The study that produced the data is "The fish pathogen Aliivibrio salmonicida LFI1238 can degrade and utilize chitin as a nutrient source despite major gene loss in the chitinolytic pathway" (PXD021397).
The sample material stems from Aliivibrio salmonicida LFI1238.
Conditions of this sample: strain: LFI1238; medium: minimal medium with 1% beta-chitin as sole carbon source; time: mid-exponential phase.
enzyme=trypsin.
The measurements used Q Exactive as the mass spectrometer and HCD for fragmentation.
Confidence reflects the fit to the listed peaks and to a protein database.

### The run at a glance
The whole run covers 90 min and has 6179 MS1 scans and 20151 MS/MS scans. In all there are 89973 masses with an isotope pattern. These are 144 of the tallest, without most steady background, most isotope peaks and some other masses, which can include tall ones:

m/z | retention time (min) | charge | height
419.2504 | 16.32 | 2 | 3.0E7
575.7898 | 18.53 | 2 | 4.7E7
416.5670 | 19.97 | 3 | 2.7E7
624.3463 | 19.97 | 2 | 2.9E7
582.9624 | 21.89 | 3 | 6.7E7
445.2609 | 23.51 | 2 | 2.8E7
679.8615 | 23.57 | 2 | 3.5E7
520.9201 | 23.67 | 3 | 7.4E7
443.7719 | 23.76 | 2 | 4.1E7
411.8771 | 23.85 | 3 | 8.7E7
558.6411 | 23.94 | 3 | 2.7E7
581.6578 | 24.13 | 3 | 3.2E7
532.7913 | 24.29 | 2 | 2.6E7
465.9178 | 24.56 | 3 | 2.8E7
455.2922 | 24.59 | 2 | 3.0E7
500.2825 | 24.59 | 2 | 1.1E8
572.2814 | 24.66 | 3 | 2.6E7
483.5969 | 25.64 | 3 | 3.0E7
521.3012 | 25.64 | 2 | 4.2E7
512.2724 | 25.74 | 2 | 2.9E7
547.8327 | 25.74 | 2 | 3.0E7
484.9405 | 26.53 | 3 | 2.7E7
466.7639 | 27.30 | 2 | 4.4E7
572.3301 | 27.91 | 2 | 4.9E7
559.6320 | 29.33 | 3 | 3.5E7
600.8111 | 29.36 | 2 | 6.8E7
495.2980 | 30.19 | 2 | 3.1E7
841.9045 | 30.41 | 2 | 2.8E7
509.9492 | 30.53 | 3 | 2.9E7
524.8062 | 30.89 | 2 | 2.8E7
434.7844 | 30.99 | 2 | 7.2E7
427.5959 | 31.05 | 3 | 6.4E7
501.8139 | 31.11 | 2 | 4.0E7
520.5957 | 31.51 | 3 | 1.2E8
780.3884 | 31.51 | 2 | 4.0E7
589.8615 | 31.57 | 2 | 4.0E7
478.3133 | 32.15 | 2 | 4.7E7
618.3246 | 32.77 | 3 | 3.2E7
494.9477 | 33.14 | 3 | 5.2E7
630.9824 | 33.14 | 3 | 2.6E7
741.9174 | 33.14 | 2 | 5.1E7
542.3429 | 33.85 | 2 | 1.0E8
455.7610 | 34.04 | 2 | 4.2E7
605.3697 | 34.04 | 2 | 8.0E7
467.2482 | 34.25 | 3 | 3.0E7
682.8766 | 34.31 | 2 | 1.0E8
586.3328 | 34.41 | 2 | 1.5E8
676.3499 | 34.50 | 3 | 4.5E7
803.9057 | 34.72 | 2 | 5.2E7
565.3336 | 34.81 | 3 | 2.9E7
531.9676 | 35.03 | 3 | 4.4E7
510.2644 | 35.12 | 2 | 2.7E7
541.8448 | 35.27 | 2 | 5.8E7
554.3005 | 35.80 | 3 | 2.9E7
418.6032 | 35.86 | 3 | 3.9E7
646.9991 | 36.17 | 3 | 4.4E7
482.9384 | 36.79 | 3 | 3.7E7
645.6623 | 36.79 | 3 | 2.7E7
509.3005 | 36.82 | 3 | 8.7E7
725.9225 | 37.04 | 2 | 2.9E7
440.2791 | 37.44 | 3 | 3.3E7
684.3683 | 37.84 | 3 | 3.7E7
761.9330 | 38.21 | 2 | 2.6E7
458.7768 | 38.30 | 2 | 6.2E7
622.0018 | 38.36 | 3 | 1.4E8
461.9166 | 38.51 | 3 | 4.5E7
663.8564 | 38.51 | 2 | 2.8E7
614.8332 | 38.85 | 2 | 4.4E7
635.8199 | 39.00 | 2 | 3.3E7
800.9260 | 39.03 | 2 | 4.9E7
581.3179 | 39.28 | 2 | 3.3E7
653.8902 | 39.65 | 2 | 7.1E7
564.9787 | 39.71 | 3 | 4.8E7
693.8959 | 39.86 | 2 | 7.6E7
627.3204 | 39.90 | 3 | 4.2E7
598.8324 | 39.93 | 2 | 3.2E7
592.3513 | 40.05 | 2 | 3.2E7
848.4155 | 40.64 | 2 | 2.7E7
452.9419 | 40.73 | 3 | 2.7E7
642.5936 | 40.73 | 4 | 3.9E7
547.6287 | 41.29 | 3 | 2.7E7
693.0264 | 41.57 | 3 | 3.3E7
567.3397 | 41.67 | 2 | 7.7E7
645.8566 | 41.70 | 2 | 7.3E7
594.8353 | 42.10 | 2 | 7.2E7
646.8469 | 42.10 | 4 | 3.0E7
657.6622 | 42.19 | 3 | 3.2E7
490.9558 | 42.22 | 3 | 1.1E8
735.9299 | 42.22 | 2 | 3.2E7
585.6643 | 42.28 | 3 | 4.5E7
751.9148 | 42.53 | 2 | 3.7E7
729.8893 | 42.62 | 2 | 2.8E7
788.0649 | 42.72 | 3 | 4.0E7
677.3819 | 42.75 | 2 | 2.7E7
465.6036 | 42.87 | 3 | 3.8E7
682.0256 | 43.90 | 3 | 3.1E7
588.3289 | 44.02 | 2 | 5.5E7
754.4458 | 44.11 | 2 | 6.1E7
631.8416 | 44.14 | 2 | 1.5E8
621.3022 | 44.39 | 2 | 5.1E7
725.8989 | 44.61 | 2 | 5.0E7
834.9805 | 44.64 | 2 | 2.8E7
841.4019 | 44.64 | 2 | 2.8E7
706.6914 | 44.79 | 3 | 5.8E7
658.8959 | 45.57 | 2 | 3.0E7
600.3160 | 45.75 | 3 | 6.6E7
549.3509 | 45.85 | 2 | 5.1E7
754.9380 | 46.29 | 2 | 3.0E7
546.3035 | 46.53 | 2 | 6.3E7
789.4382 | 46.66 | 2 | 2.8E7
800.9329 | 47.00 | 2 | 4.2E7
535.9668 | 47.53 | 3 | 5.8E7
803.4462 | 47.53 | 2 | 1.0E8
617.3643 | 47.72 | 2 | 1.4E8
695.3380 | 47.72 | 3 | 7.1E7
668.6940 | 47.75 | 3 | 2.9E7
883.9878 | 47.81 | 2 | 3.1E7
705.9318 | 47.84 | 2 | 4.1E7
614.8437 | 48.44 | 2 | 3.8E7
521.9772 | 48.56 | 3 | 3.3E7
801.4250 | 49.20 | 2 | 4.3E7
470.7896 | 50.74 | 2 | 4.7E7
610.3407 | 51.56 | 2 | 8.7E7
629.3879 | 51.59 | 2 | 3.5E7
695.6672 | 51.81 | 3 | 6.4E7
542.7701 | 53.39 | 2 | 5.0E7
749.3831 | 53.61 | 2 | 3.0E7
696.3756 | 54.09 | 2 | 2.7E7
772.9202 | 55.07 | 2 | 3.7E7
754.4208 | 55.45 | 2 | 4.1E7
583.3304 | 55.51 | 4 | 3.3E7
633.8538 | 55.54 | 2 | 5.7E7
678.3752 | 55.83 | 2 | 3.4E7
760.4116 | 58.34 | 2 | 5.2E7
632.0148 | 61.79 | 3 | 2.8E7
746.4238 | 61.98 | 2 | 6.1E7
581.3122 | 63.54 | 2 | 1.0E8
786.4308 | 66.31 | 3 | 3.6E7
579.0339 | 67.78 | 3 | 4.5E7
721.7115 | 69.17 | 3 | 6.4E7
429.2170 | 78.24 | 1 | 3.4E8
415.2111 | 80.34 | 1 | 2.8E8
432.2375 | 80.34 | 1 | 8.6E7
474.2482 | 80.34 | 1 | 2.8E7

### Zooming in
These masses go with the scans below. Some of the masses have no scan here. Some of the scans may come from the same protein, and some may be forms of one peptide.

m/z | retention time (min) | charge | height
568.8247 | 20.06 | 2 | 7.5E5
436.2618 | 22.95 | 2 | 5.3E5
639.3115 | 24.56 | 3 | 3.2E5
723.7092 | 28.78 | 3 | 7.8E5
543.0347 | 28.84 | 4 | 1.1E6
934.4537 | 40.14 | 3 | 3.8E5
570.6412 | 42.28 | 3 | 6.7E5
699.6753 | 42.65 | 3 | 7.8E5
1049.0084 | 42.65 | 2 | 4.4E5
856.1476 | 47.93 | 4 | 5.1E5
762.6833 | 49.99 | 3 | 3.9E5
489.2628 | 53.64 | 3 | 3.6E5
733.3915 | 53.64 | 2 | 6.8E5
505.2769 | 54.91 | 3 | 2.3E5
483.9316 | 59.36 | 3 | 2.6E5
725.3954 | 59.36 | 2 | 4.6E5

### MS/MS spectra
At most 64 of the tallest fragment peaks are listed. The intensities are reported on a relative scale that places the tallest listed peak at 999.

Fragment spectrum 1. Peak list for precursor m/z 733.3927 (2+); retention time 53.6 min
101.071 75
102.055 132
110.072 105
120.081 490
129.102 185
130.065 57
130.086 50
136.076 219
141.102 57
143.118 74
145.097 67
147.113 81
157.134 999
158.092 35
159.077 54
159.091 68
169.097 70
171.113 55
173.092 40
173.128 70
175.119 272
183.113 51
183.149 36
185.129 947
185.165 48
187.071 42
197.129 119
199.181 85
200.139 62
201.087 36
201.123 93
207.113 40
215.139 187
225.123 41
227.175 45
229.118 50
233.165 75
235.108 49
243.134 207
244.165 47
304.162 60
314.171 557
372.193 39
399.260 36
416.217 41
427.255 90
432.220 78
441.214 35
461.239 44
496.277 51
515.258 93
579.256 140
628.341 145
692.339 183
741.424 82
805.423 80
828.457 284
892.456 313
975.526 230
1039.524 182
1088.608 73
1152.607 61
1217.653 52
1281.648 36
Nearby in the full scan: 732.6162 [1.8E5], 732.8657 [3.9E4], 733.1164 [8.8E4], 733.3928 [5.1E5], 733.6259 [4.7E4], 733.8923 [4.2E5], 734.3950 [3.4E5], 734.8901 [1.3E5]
Labelled peaks: 175.119 y1 +R, 304.162 y2 +E, 432.220 y3 +Q, 579.256 y4 +M[Oxidation], 692.339 y5 +L, 805.423 y6 +L, 892.456 y7 +S, 1039.524 y8 +F, 1152.607 y9 +L, 1281.648 y10 +E, 185.129 b2 +AI, 314.171 b3 +E, 427.255 b4 +L, 158.092 y1-NH3, 515.258 y4-CH4SO, 628.341 y5-CH4SO, 741.424 y6-CH4SO, 828.457 y7-CH4SO, 975.526 y8-CH4SO, 1088.608 y9-CH4SO, 1217.653 y10-CH4SO, 157.134 a2, 399.260 a4, 173.128 int(SL-CO), 183.113 int(SL-H2O), 199.181 int(LL-CO), 201.123 int(SL), 207.113 int(FS-CO), 215.139 int(IE-CO), 225.123 int(IE-H2O), 227.175 int(LL), 235.108 int(FS), 243.134 int(IE), 461.239 int(SLLM[Oxidation]), 101.071 immonium Q, 102.055 immonium E, 120.081 immonium F
Sequence: AIELFSLLM[Oxidation]QER
Certainty: 99%
Runners-up: nothing close
From: Ribonucleoside-diphosphate reductase (nrdA, B6EN43)

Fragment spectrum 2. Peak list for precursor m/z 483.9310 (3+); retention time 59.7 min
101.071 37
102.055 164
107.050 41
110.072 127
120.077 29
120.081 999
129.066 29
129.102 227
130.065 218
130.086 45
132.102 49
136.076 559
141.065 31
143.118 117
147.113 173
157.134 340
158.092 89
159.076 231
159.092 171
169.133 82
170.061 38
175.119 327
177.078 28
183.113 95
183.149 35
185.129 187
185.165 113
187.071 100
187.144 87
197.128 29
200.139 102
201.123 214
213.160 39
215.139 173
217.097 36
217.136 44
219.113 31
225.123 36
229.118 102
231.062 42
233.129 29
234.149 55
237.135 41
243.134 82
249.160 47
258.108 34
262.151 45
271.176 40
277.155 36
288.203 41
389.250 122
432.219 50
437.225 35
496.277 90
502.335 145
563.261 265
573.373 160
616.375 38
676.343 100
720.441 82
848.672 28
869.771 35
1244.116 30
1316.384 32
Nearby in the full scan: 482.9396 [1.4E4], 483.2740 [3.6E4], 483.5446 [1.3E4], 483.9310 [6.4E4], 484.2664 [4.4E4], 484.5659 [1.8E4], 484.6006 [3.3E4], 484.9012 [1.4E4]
Compared with scan 1, the neutral mass is about 16.00 Da lighter. Recurring here: that scan's b2, y1 and y3. Moved by the same mass: scan 1's y4 to 563.261, y5 to 676.343.
Labelled peaks: 175.119 y1 +R, 432.219 y3 +QE, 563.261 y4 +M, 676.343 y5 +L, 185.129 b2 +AI, 158.092 y1-NH3, 157.134 a2, 101.071 immonium Q, 102.055 immonium E, 120.081 immonium F
Sequence: AIELFSLLMQER
Certainty: 90%
Runners-up: nothing close
From: Ribonucleoside-diphosphate reductase (nrdA, B6EN43)
Likely co-fragmented peptide: DADDEWFALTLR, charge 3, m/z 484.57; its peaks: 187.071 b2, 288.203 y2, 389.250 y3, 502.335 y4, 573.373 y5, 720.441 y6

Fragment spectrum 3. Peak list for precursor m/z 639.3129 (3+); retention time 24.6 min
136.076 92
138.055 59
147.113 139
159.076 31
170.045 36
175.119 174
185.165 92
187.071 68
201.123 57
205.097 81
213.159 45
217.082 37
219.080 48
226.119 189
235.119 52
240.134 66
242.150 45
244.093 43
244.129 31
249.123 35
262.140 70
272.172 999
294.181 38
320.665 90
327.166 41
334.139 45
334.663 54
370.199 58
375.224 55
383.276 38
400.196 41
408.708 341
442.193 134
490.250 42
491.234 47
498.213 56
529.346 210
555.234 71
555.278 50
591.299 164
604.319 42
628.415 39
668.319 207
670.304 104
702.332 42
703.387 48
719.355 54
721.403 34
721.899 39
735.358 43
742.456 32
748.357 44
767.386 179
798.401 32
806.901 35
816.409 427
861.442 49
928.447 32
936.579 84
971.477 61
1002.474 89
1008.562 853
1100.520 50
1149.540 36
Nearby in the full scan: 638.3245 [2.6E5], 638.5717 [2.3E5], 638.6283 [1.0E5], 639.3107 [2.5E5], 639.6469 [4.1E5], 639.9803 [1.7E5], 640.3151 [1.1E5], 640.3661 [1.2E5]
Labelled peaks: 147.113 y1 +K, 262.140 y2 +D, 375.224 y3 +I, 490.250 y4 +D, 591.299 y5 +T, 719.355 y6 +Q, 816.409 y7 +P, 408.708 y7^2, 1002.474 y9 +GE, 1149.540 y10 +F, 219.080 b2 +AM[Oxidation], 498.213 b5 +AAH, 555.234 b6 +G, 668.319 b7 +I, 334.663 b7^2, 767.386 b8 +V, 971.477 b10 +FG, 1100.520 b11 +E, 244.129 y2-H2O, 702.332 y6-NH3, 798.401 y7-H2O, 400.196 y7-NH3^2, 226.119 b3-CH4SO, 491.234 b6-CH4SO, 604.319 b7-CH4SO, 703.387 b8-CH4SO, 327.166 int(PQT), 334.139 int(FGE), 442.193 int(PQTD), 555.278 int(PQTDI), 670.304 int(PQTDID)
Sequence: AM[Oxidation]AAHGIVFGEPQTDIDK
Certainty: 99%
Runners-up: nothing close
From: Dihydrolipoyl dehydrogenase (lpdA, B6ELF5)

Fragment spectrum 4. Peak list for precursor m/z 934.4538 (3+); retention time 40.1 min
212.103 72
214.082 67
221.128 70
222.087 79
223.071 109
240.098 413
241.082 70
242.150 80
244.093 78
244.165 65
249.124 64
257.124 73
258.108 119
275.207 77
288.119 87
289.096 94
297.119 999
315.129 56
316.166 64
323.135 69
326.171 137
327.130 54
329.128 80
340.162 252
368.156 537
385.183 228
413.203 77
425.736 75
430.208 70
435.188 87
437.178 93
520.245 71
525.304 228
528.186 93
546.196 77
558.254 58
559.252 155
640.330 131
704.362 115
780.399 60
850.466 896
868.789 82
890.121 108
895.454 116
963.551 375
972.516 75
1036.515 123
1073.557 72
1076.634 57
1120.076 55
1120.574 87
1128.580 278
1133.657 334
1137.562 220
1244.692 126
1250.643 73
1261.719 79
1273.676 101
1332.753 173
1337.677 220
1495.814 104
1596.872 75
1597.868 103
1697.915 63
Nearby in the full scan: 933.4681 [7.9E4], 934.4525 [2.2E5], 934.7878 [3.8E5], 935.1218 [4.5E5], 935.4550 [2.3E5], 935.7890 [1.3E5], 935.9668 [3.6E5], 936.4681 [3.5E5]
Labelled peaks: 275.207 y2 +KK, 525.304 y4 +SY, 640.330 y5 +D, 850.466 y7 +PI, 425.736 y7^2, 963.551 y8 +L, 1076.634 y9 +I, 1133.657 y10 +G, 1261.719 y11 +Q, 1332.753 y12 +A, 1495.814 y13 +Y, 1596.872 y14 +T, 1697.915 y15 +T, 1128.580 y20^2, 258.108 b2 +EQ, 315.129 b3 +G, 546.196 b5 +AC[Carbamidomethyl], 1244.692 y11-NH3, 1120.076 y20-NH3^2, 240.098 b2-H2O, 241.082 b2-NH3, 297.119 b3-H2O, 368.156 b4-H2O, 528.186 b5-H2O, 244.093 int(NE), 257.124 int(QGA), 289.096 int(GAC[Carbamidomethyl]), 316.166 int(PAF), 326.171 int(PID), 329.128 int(AC[Carbamidomethyl]P), 413.203 int(PIDS), 430.208 int(PAFN), 559.252 int(PAFNE), 704.362 int(PIDSYK), 1120.574 y20-NH3^2 isotope, 1597.868 y14 isotope
Sequence: EQGAC[Carbamidomethyl]PAFNETTYAQGILPIDSYKK
Certainty: 99%
Runners-up: nothing close
From: Ribonucleoside-diphosphate reductase (nrdA, B6EN43)

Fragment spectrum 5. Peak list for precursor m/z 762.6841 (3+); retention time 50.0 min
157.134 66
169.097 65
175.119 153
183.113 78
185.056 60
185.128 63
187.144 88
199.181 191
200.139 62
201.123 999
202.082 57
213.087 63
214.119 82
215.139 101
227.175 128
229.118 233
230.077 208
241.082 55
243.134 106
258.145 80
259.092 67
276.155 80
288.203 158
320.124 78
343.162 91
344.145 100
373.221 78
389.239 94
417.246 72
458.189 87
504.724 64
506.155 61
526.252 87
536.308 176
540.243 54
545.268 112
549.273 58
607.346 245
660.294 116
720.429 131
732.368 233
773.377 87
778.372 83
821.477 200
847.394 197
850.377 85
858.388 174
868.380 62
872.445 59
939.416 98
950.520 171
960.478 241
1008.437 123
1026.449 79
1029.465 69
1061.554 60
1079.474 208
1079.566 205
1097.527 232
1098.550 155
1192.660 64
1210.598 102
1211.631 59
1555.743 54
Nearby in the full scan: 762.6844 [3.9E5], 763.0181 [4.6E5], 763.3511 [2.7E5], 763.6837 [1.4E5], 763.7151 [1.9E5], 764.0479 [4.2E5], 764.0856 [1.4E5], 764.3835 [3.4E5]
Labelled peaks: 175.119 y1 +R, 288.203 y2 +L, 417.246 y3 +E, 732.368 y5 +WE, 847.394 y6 +D, 960.478 y7 +L, 549.273 y8^2 +H, 1555.743 y12, 778.372 y12^2, 858.388 y13^2 +C[Carbamidomethyl], 1029.465 y16^2 +DNI, 229.118 b2 +DI, 344.145 b3 +D, 458.189 b4 +N, 201.123 a2, 202.082 int(DN-CO), 215.139 int(EL-CO), 230.077 int(DN), 241.082 int(EE-H2O), 243.134 int(EL), 259.092 int(EE), 343.162 int(IDN), 506.155 int(C[Carbamidomethyl]SEE)
Sequence: DIDNIC[Carbamidomethyl]SEELHLDWEELR
Certainty: 99%
Runners-up: nothing close
From: Ribonucleoside-diphosphate reductase (nrdA, B6EN43)
Likely co-fragmented peptide: IIGIDLGTTNSC[Carbamidomethyl]VAVLDGDTPR, charge 3, m/z 763.06; its peaks: 227.175 b2, 373.221 y3, 545.268 y5, 660.294 y6, 773.377 y7, 872.445 y8

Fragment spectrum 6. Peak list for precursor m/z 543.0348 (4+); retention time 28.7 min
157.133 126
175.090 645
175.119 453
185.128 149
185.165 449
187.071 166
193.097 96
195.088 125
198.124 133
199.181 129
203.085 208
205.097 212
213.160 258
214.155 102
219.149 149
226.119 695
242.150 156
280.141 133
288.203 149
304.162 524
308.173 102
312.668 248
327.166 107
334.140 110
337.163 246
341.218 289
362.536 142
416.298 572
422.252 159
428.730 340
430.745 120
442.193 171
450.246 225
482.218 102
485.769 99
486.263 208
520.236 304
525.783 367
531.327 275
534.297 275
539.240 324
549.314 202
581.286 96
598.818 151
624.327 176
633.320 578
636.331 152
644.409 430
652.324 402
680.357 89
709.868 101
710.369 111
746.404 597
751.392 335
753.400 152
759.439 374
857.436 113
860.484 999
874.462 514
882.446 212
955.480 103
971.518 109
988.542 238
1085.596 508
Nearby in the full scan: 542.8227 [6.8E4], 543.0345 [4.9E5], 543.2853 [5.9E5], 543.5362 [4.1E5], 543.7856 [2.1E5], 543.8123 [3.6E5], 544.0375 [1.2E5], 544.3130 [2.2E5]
Labelled peaks: 175.119 y1 +R, 288.203 y2 +I, 416.298 y3 +K, 531.327 y4 +D, 644.409 y5 +I, 759.439 y6 +D, 860.484 y7 +T, 430.745 y7^2, 988.542 y8 +Q, 1085.596 y9 +P, 362.536 y9^3, 636.331 y11^2 +GE, 709.868 y12^2 +F, 203.085 b2 +AM, 482.218 b5 +AAH, 539.240 b6 +G, 652.324 b7 +I, 751.392 b8 +V, 955.480 b10 +FG, 971.518 y8-NH3, 485.769 y8-H2O^2, 486.263 y8-NH3^2, 534.297 y9-H2O^2, 598.818 y10-H2O^2, 175.090 a2, 624.327 a7, 185.165 int(IV-CO), 187.071 int(GE), 195.088 int(HG), 198.124 int(PQ-CO), 205.097 int(FG), 213.160 int(IV), 226.119 int(PQ), 280.141 int(AAH), 308.173 int(HGI), 327.166 int(PQT), 334.140 int(FGE), 337.163 int(AAHG), 442.193 int(PQTD), 710.369 y12^2 isotope
Sequence: AMAAHGIVFGEPQTDIDKIR
Certainty: 99%
Runners-up: nothing close
From: Dihydrolipoyl dehydrogenase (lpdA, B6ELF5)

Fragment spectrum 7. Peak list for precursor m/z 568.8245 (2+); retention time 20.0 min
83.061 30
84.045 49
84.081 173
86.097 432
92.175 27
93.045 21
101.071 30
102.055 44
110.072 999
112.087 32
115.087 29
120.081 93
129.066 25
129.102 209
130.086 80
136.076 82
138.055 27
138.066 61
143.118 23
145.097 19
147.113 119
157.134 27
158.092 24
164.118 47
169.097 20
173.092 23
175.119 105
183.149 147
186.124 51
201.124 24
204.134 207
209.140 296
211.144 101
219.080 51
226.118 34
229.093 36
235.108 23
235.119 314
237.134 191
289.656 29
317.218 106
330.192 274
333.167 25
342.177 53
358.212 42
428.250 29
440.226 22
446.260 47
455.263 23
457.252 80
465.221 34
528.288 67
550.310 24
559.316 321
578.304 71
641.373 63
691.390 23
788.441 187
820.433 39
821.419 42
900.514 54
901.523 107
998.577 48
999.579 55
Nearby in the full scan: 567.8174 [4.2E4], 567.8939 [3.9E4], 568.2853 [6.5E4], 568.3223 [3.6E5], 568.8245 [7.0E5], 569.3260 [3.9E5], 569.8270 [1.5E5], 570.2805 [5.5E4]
Labelled peaks: 147.113 y1 +K, 204.134 y2 +G, 317.218 y3 +L, 446.260 y4 +E, 900.514 y8, 999.579 y9 +V, 237.134 b2 +HV, 465.221 b4 +NN, 578.304 b5 +L, 289.656 b5^2, 691.390 b6 +I, 820.433 b7 +E, 129.102 y1-H2O, 130.086 y1-NH3, 186.124 y2-H2O, 428.250 y4-H2O, 333.167 b3-H2O, 209.140 a2, 550.310 a5, 229.093 int(NN), 342.177 int(NNL), 455.263 int(NNLI), 84.045 immonium E-H2O, 84.081 immonium K-NH3, 86.097 immonium L/I, 102.055 immonium E, 110.072 immonium H
Sequence: HVNNLIELGK
Certainty: 99%
Runners-up: nothing close
From: Ribonucleoside-diphosphate reductase (nrdA, B6EN43)

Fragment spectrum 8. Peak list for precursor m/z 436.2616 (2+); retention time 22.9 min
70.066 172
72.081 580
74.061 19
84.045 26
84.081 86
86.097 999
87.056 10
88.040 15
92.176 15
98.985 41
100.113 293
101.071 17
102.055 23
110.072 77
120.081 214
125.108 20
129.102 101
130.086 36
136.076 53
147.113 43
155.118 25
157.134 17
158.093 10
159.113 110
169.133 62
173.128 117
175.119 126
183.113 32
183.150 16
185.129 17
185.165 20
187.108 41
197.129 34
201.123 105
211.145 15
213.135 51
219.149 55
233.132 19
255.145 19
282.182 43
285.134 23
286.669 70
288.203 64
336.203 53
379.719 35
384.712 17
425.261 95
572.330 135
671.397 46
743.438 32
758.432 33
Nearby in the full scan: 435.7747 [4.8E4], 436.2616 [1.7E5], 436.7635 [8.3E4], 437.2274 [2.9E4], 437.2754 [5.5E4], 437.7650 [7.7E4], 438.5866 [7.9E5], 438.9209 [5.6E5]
Labelled peaks: 175.119 y1 +R, 288.203 y2 +L, 425.261 y3 +H, 572.330 y4 +F, 286.669 y4^2, 671.397 y5 +V, 336.203 y5^2, 758.432 y6 +S, 379.719 y6^2, 201.123 b2 +LS, 158.093 y1-NH3, 183.113 b2-H2O, 282.182 b3-H2O, 173.128 a2, 159.113 int(SV-CO), 187.108 int(SV), 285.134 int(FH), 72.081 immonium V, 86.097 immonium L/I, 110.072 immonium H, 120.081 immonium F
Sequence: LSVFHLR
Certainty: 99%
Runners-up: nothing close
From: Ribonucleoside-diphosphate reductase (nrdA, B6EN43)

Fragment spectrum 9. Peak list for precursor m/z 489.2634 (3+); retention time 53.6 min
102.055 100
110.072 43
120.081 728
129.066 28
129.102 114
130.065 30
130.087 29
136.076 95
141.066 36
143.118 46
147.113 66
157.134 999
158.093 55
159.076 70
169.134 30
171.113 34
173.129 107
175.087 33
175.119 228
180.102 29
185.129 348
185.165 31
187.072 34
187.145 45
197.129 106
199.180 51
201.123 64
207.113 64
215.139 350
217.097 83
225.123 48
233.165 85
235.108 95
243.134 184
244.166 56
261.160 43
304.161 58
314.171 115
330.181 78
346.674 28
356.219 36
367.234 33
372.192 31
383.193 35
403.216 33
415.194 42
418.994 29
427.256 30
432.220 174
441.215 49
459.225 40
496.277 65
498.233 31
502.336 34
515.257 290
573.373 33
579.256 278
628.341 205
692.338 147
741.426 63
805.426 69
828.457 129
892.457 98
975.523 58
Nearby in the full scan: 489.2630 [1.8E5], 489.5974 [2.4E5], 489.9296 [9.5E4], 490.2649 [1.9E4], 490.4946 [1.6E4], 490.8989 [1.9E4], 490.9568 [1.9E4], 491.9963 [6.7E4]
The same neutral mass as scan 1, at another charge and at about the same time. Shared peaks include that scan's b4, y1, y2, y3, y4, y5, y6 and y7.
Labelled peaks: 175.119 y1 +R, 304.161 y2 +E, 432.220 y3 +Q, 579.256 y4 +M[Oxidation], 692.338 y5 +L, 346.674 y5^2, 805.426 y6 +L, 403.216 y6^2, 892.457 y7 +S, 185.129 b2 +AI, 314.171 b3 +E, 427.256 b4 +L, 158.093 y1-NH3, 415.194 y3-NH3, 515.257 y4-CH4SO, 628.341 y5-CH4SO, 741.426 y6-CH4SO, 828.457 y7-CH4SO, 975.523 y8-CH4SO, 157.134 a2, 173.129 int(SL-CO), 201.123 int(SL), 207.113 int(FS-CO), 215.139 int(IE-CO), 217.097 int(FS-H2O), 225.123 int(IE-H2O), 233.165 int(LF-CO), 235.108 int(FS), 243.134 int(IE), 261.160 int(LF), 356.219 int(IEL), 102.055 immonium E, 120.081 immonium F
Sequence: AIELFSLLM[Oxidation]QER
Certainty: 99%
Runners-up: nothing close
From: Ribonucleoside-diphosphate reductase (nrdA, B6EN43)

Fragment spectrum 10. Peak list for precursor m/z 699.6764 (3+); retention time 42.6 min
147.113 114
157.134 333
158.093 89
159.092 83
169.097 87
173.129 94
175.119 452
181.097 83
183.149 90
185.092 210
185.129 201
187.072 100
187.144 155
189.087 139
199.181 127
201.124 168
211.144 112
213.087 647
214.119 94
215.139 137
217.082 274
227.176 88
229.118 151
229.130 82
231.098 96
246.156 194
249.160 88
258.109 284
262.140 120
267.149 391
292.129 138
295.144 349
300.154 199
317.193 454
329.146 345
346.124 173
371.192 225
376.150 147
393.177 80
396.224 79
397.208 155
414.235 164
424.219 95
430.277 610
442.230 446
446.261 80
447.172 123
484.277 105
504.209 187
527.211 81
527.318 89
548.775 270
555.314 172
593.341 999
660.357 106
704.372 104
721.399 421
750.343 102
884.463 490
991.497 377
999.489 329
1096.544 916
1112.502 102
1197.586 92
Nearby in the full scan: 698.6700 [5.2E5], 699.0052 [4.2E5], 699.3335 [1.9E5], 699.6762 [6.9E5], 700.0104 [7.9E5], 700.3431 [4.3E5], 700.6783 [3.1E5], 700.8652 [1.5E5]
Labelled peaks: 175.119 y1 +R, 246.156 y2 +A, 317.193 y3 +A, 430.277 y4 +L, 593.341 y5 +Y, 721.399 y6 +Q, 884.463 y7 +Y, 999.489 y8 +D, 1096.544 y9 +P, 548.775 y9^2, 1197.586 y10 +T, 214.119 b3 +AAA, 329.146 b4 +D, 442.230 b5 +L, 555.314 b6 +I, 158.093 y1-NH3, 229.130 y2-NH3, 704.372 y6-NH3, 424.219 b5-H2O, 414.235 a5, 527.318 a6, 157.134 int(LA-CO), 173.129 int(IS-CO), 185.092 int(PD-CO), 185.129 int(LA), 187.072 int(AD), 189.087 int(SE-CO), 199.181 int(LI-CO), 201.124 int(IS), 213.087 int(PD), 217.082 int(SE), 227.176 int(LI), 229.118 int(DL), 231.098 int(ET), 258.109 int(AAD), 292.129 int(YQ), 300.154 int(ADL), 346.124 int(SEE), 371.192 int(AADL), 376.150 int(PDY), 447.172 int(SEET), 504.209 int(PDYQ)
Sequence: AAADLISEETPDYQYLAAR
Certainty: 99%
Runners-up: nothing close
From: Ribonucleoside-diphosphate reductase (nrdA, B6EN43)

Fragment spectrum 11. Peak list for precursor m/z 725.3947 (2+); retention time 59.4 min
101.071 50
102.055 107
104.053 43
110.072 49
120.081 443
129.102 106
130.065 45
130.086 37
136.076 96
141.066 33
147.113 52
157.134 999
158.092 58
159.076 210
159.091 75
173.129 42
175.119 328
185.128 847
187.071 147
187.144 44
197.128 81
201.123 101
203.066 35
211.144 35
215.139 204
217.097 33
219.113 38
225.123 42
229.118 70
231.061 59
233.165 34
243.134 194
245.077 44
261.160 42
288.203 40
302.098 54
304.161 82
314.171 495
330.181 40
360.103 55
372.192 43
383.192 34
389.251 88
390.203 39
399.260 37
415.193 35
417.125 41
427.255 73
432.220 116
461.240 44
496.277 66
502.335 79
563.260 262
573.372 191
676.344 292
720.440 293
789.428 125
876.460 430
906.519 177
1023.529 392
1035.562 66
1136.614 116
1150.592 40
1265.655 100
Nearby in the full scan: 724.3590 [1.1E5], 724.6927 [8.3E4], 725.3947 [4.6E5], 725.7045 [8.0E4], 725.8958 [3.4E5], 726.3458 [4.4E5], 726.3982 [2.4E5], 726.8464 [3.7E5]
Same neutral mass as scan 2, in a different charge state and at about the same time. Recurring here: scan 2's b2, y1, y3, y4 and y5.
Labelled peaks: 175.119 y1 +R, 304.161 y2 +E, 432.220 y3 +Q, 563.260 y4 +M, 676.344 y5 +L, 789.428 y6 +L, 876.460 y7 +S, 1023.529 y8 +F, 1136.614 y9 +L, 1265.655 y10 +E, 185.128 b2 +AI, 314.171 b3 +E, 427.255 b4 +L, 158.092 y1-NH3, 415.193 y3-NH3, 157.134 a2, 399.260 a4, 173.129 int(SL-CO), 201.123 int(SL), 215.139 int(IE-CO), 225.123 int(IE-H2O), 233.165 int(LF-CO), 243.134 int(IE), 261.160 int(LF), 372.192 int(ELF-H2O), 390.203 int(ELF), 101.071 immonium Q, 102.055 immonium E, 104.053 immonium M, 120.081 immonium F
Sequence: AIELFSLLMQER
Certainty: 99%
Runners-up: nothing close
From: Ribonucleoside-diphosphate reductase (nrdA, B6EN43)
Likely co-fragmented peptide: DADDEWFALTLR, charge 2, m/z 726.34; its peaks: 187.071 b2, 288.203 y2, 302.098 b3, 389.251 y3, 417.125 b4, 502.335 y4, 573.372 y5, 720.440 y6, 906.519 y7, 1035.562 y8, 1150.592 y9

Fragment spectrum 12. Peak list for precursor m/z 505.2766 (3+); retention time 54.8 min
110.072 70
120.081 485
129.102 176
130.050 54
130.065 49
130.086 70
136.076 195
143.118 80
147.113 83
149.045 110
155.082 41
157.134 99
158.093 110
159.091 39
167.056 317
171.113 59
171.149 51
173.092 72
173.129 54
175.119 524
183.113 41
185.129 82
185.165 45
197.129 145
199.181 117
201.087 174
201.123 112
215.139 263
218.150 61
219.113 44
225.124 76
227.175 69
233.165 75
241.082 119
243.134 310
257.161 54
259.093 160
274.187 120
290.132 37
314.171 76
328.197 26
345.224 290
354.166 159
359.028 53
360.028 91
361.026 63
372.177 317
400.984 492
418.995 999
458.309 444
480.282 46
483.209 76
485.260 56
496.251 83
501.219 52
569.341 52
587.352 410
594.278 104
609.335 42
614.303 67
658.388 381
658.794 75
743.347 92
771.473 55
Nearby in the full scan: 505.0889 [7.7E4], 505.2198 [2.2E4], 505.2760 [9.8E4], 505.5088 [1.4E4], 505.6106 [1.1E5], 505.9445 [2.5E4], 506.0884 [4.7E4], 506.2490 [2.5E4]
Labelled peaks: 175.119 y1 +R, 274.187 y2 +V, 345.224 y3 +A, 458.309 y4 +L, 587.352 y5 +E, 658.388 y6 +A, 771.473 y7 +L, 243.134 b2 +LE, 372.177 b3 +E, 485.260 b4 +L, 614.303 b5 +E, 743.347 b6 +E, 158.093 y1-NH3, 257.161 y2-NH3, 328.197 y3-NH3, 569.341 y5-H2O, 225.124 b2-H2O, 354.166 b3-H2O, 215.139 a2, 143.118 int(AV-CO), 157.134 int(LA-CO), 171.113 int(AV), 173.092 int(AE-CO), 185.129 int(LA), 201.087 int(AE), 241.082 int(EE-H2O), 259.093 int(EE), 314.171 int(ELA), 501.219 int(EELE)
Sequence: LEELEELAELAVR
Certainty: 99%
Runners-up: nothing close
From: Ribonucleoside-diphosphate reductase (nrdA, B6EN43)

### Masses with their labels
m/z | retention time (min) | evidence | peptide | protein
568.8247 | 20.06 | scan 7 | HVNNLIELGK | nrdA
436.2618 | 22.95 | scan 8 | LSVFHLR | nrdA
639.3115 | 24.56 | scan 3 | AM[Oxidation]AAHGIVFGEPQTDIDK | lpdA
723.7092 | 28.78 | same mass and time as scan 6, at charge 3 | AMAAHGIVFGEPQTDIDKIR | lpdA
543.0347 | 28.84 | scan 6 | AMAAHGIVFGEPQTDIDKIR | lpdA
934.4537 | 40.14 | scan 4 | EQGAC[Carbamidomethyl]PAFNETTYAQGILPIDSYKK | nrdA
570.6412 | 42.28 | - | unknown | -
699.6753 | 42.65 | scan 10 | AAADLISEETPDYQYLAAR | nrdA
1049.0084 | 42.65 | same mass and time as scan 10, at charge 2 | AAADLISEETPDYQYLAAR | nrdA
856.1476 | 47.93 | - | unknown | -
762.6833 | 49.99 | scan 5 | DIDNIC[Carbamidomethyl]SEELHLDWEELR | nrdA
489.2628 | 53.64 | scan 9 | AIELFSLLM[Oxidation]QER | nrdA
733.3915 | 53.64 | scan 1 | AIELFSLLM[Oxidation]QER | nrdA
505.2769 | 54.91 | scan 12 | LEELEELAELAVR | nrdA
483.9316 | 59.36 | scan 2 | AIELFSLLMQER | nrdA
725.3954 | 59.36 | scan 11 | AIELFSLLMQER | nrdA

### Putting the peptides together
- Scans 1, 2, 4, 5, 7, 8, 9, 10, 11 and 12: 7 peptides of Ribonucleoside-diphosphate reductase (nrdA, B6EN43). These scans cover residues 65-90, 105-114, 395-406, 475-487 and 561-603 of its 758 residues.
- Scans 3 and 6: 2 peptides of Dihydrolipoyl dehydrogenase (lpdA, B6ELF5). These scans cover residues 68-87 of its 475 residues.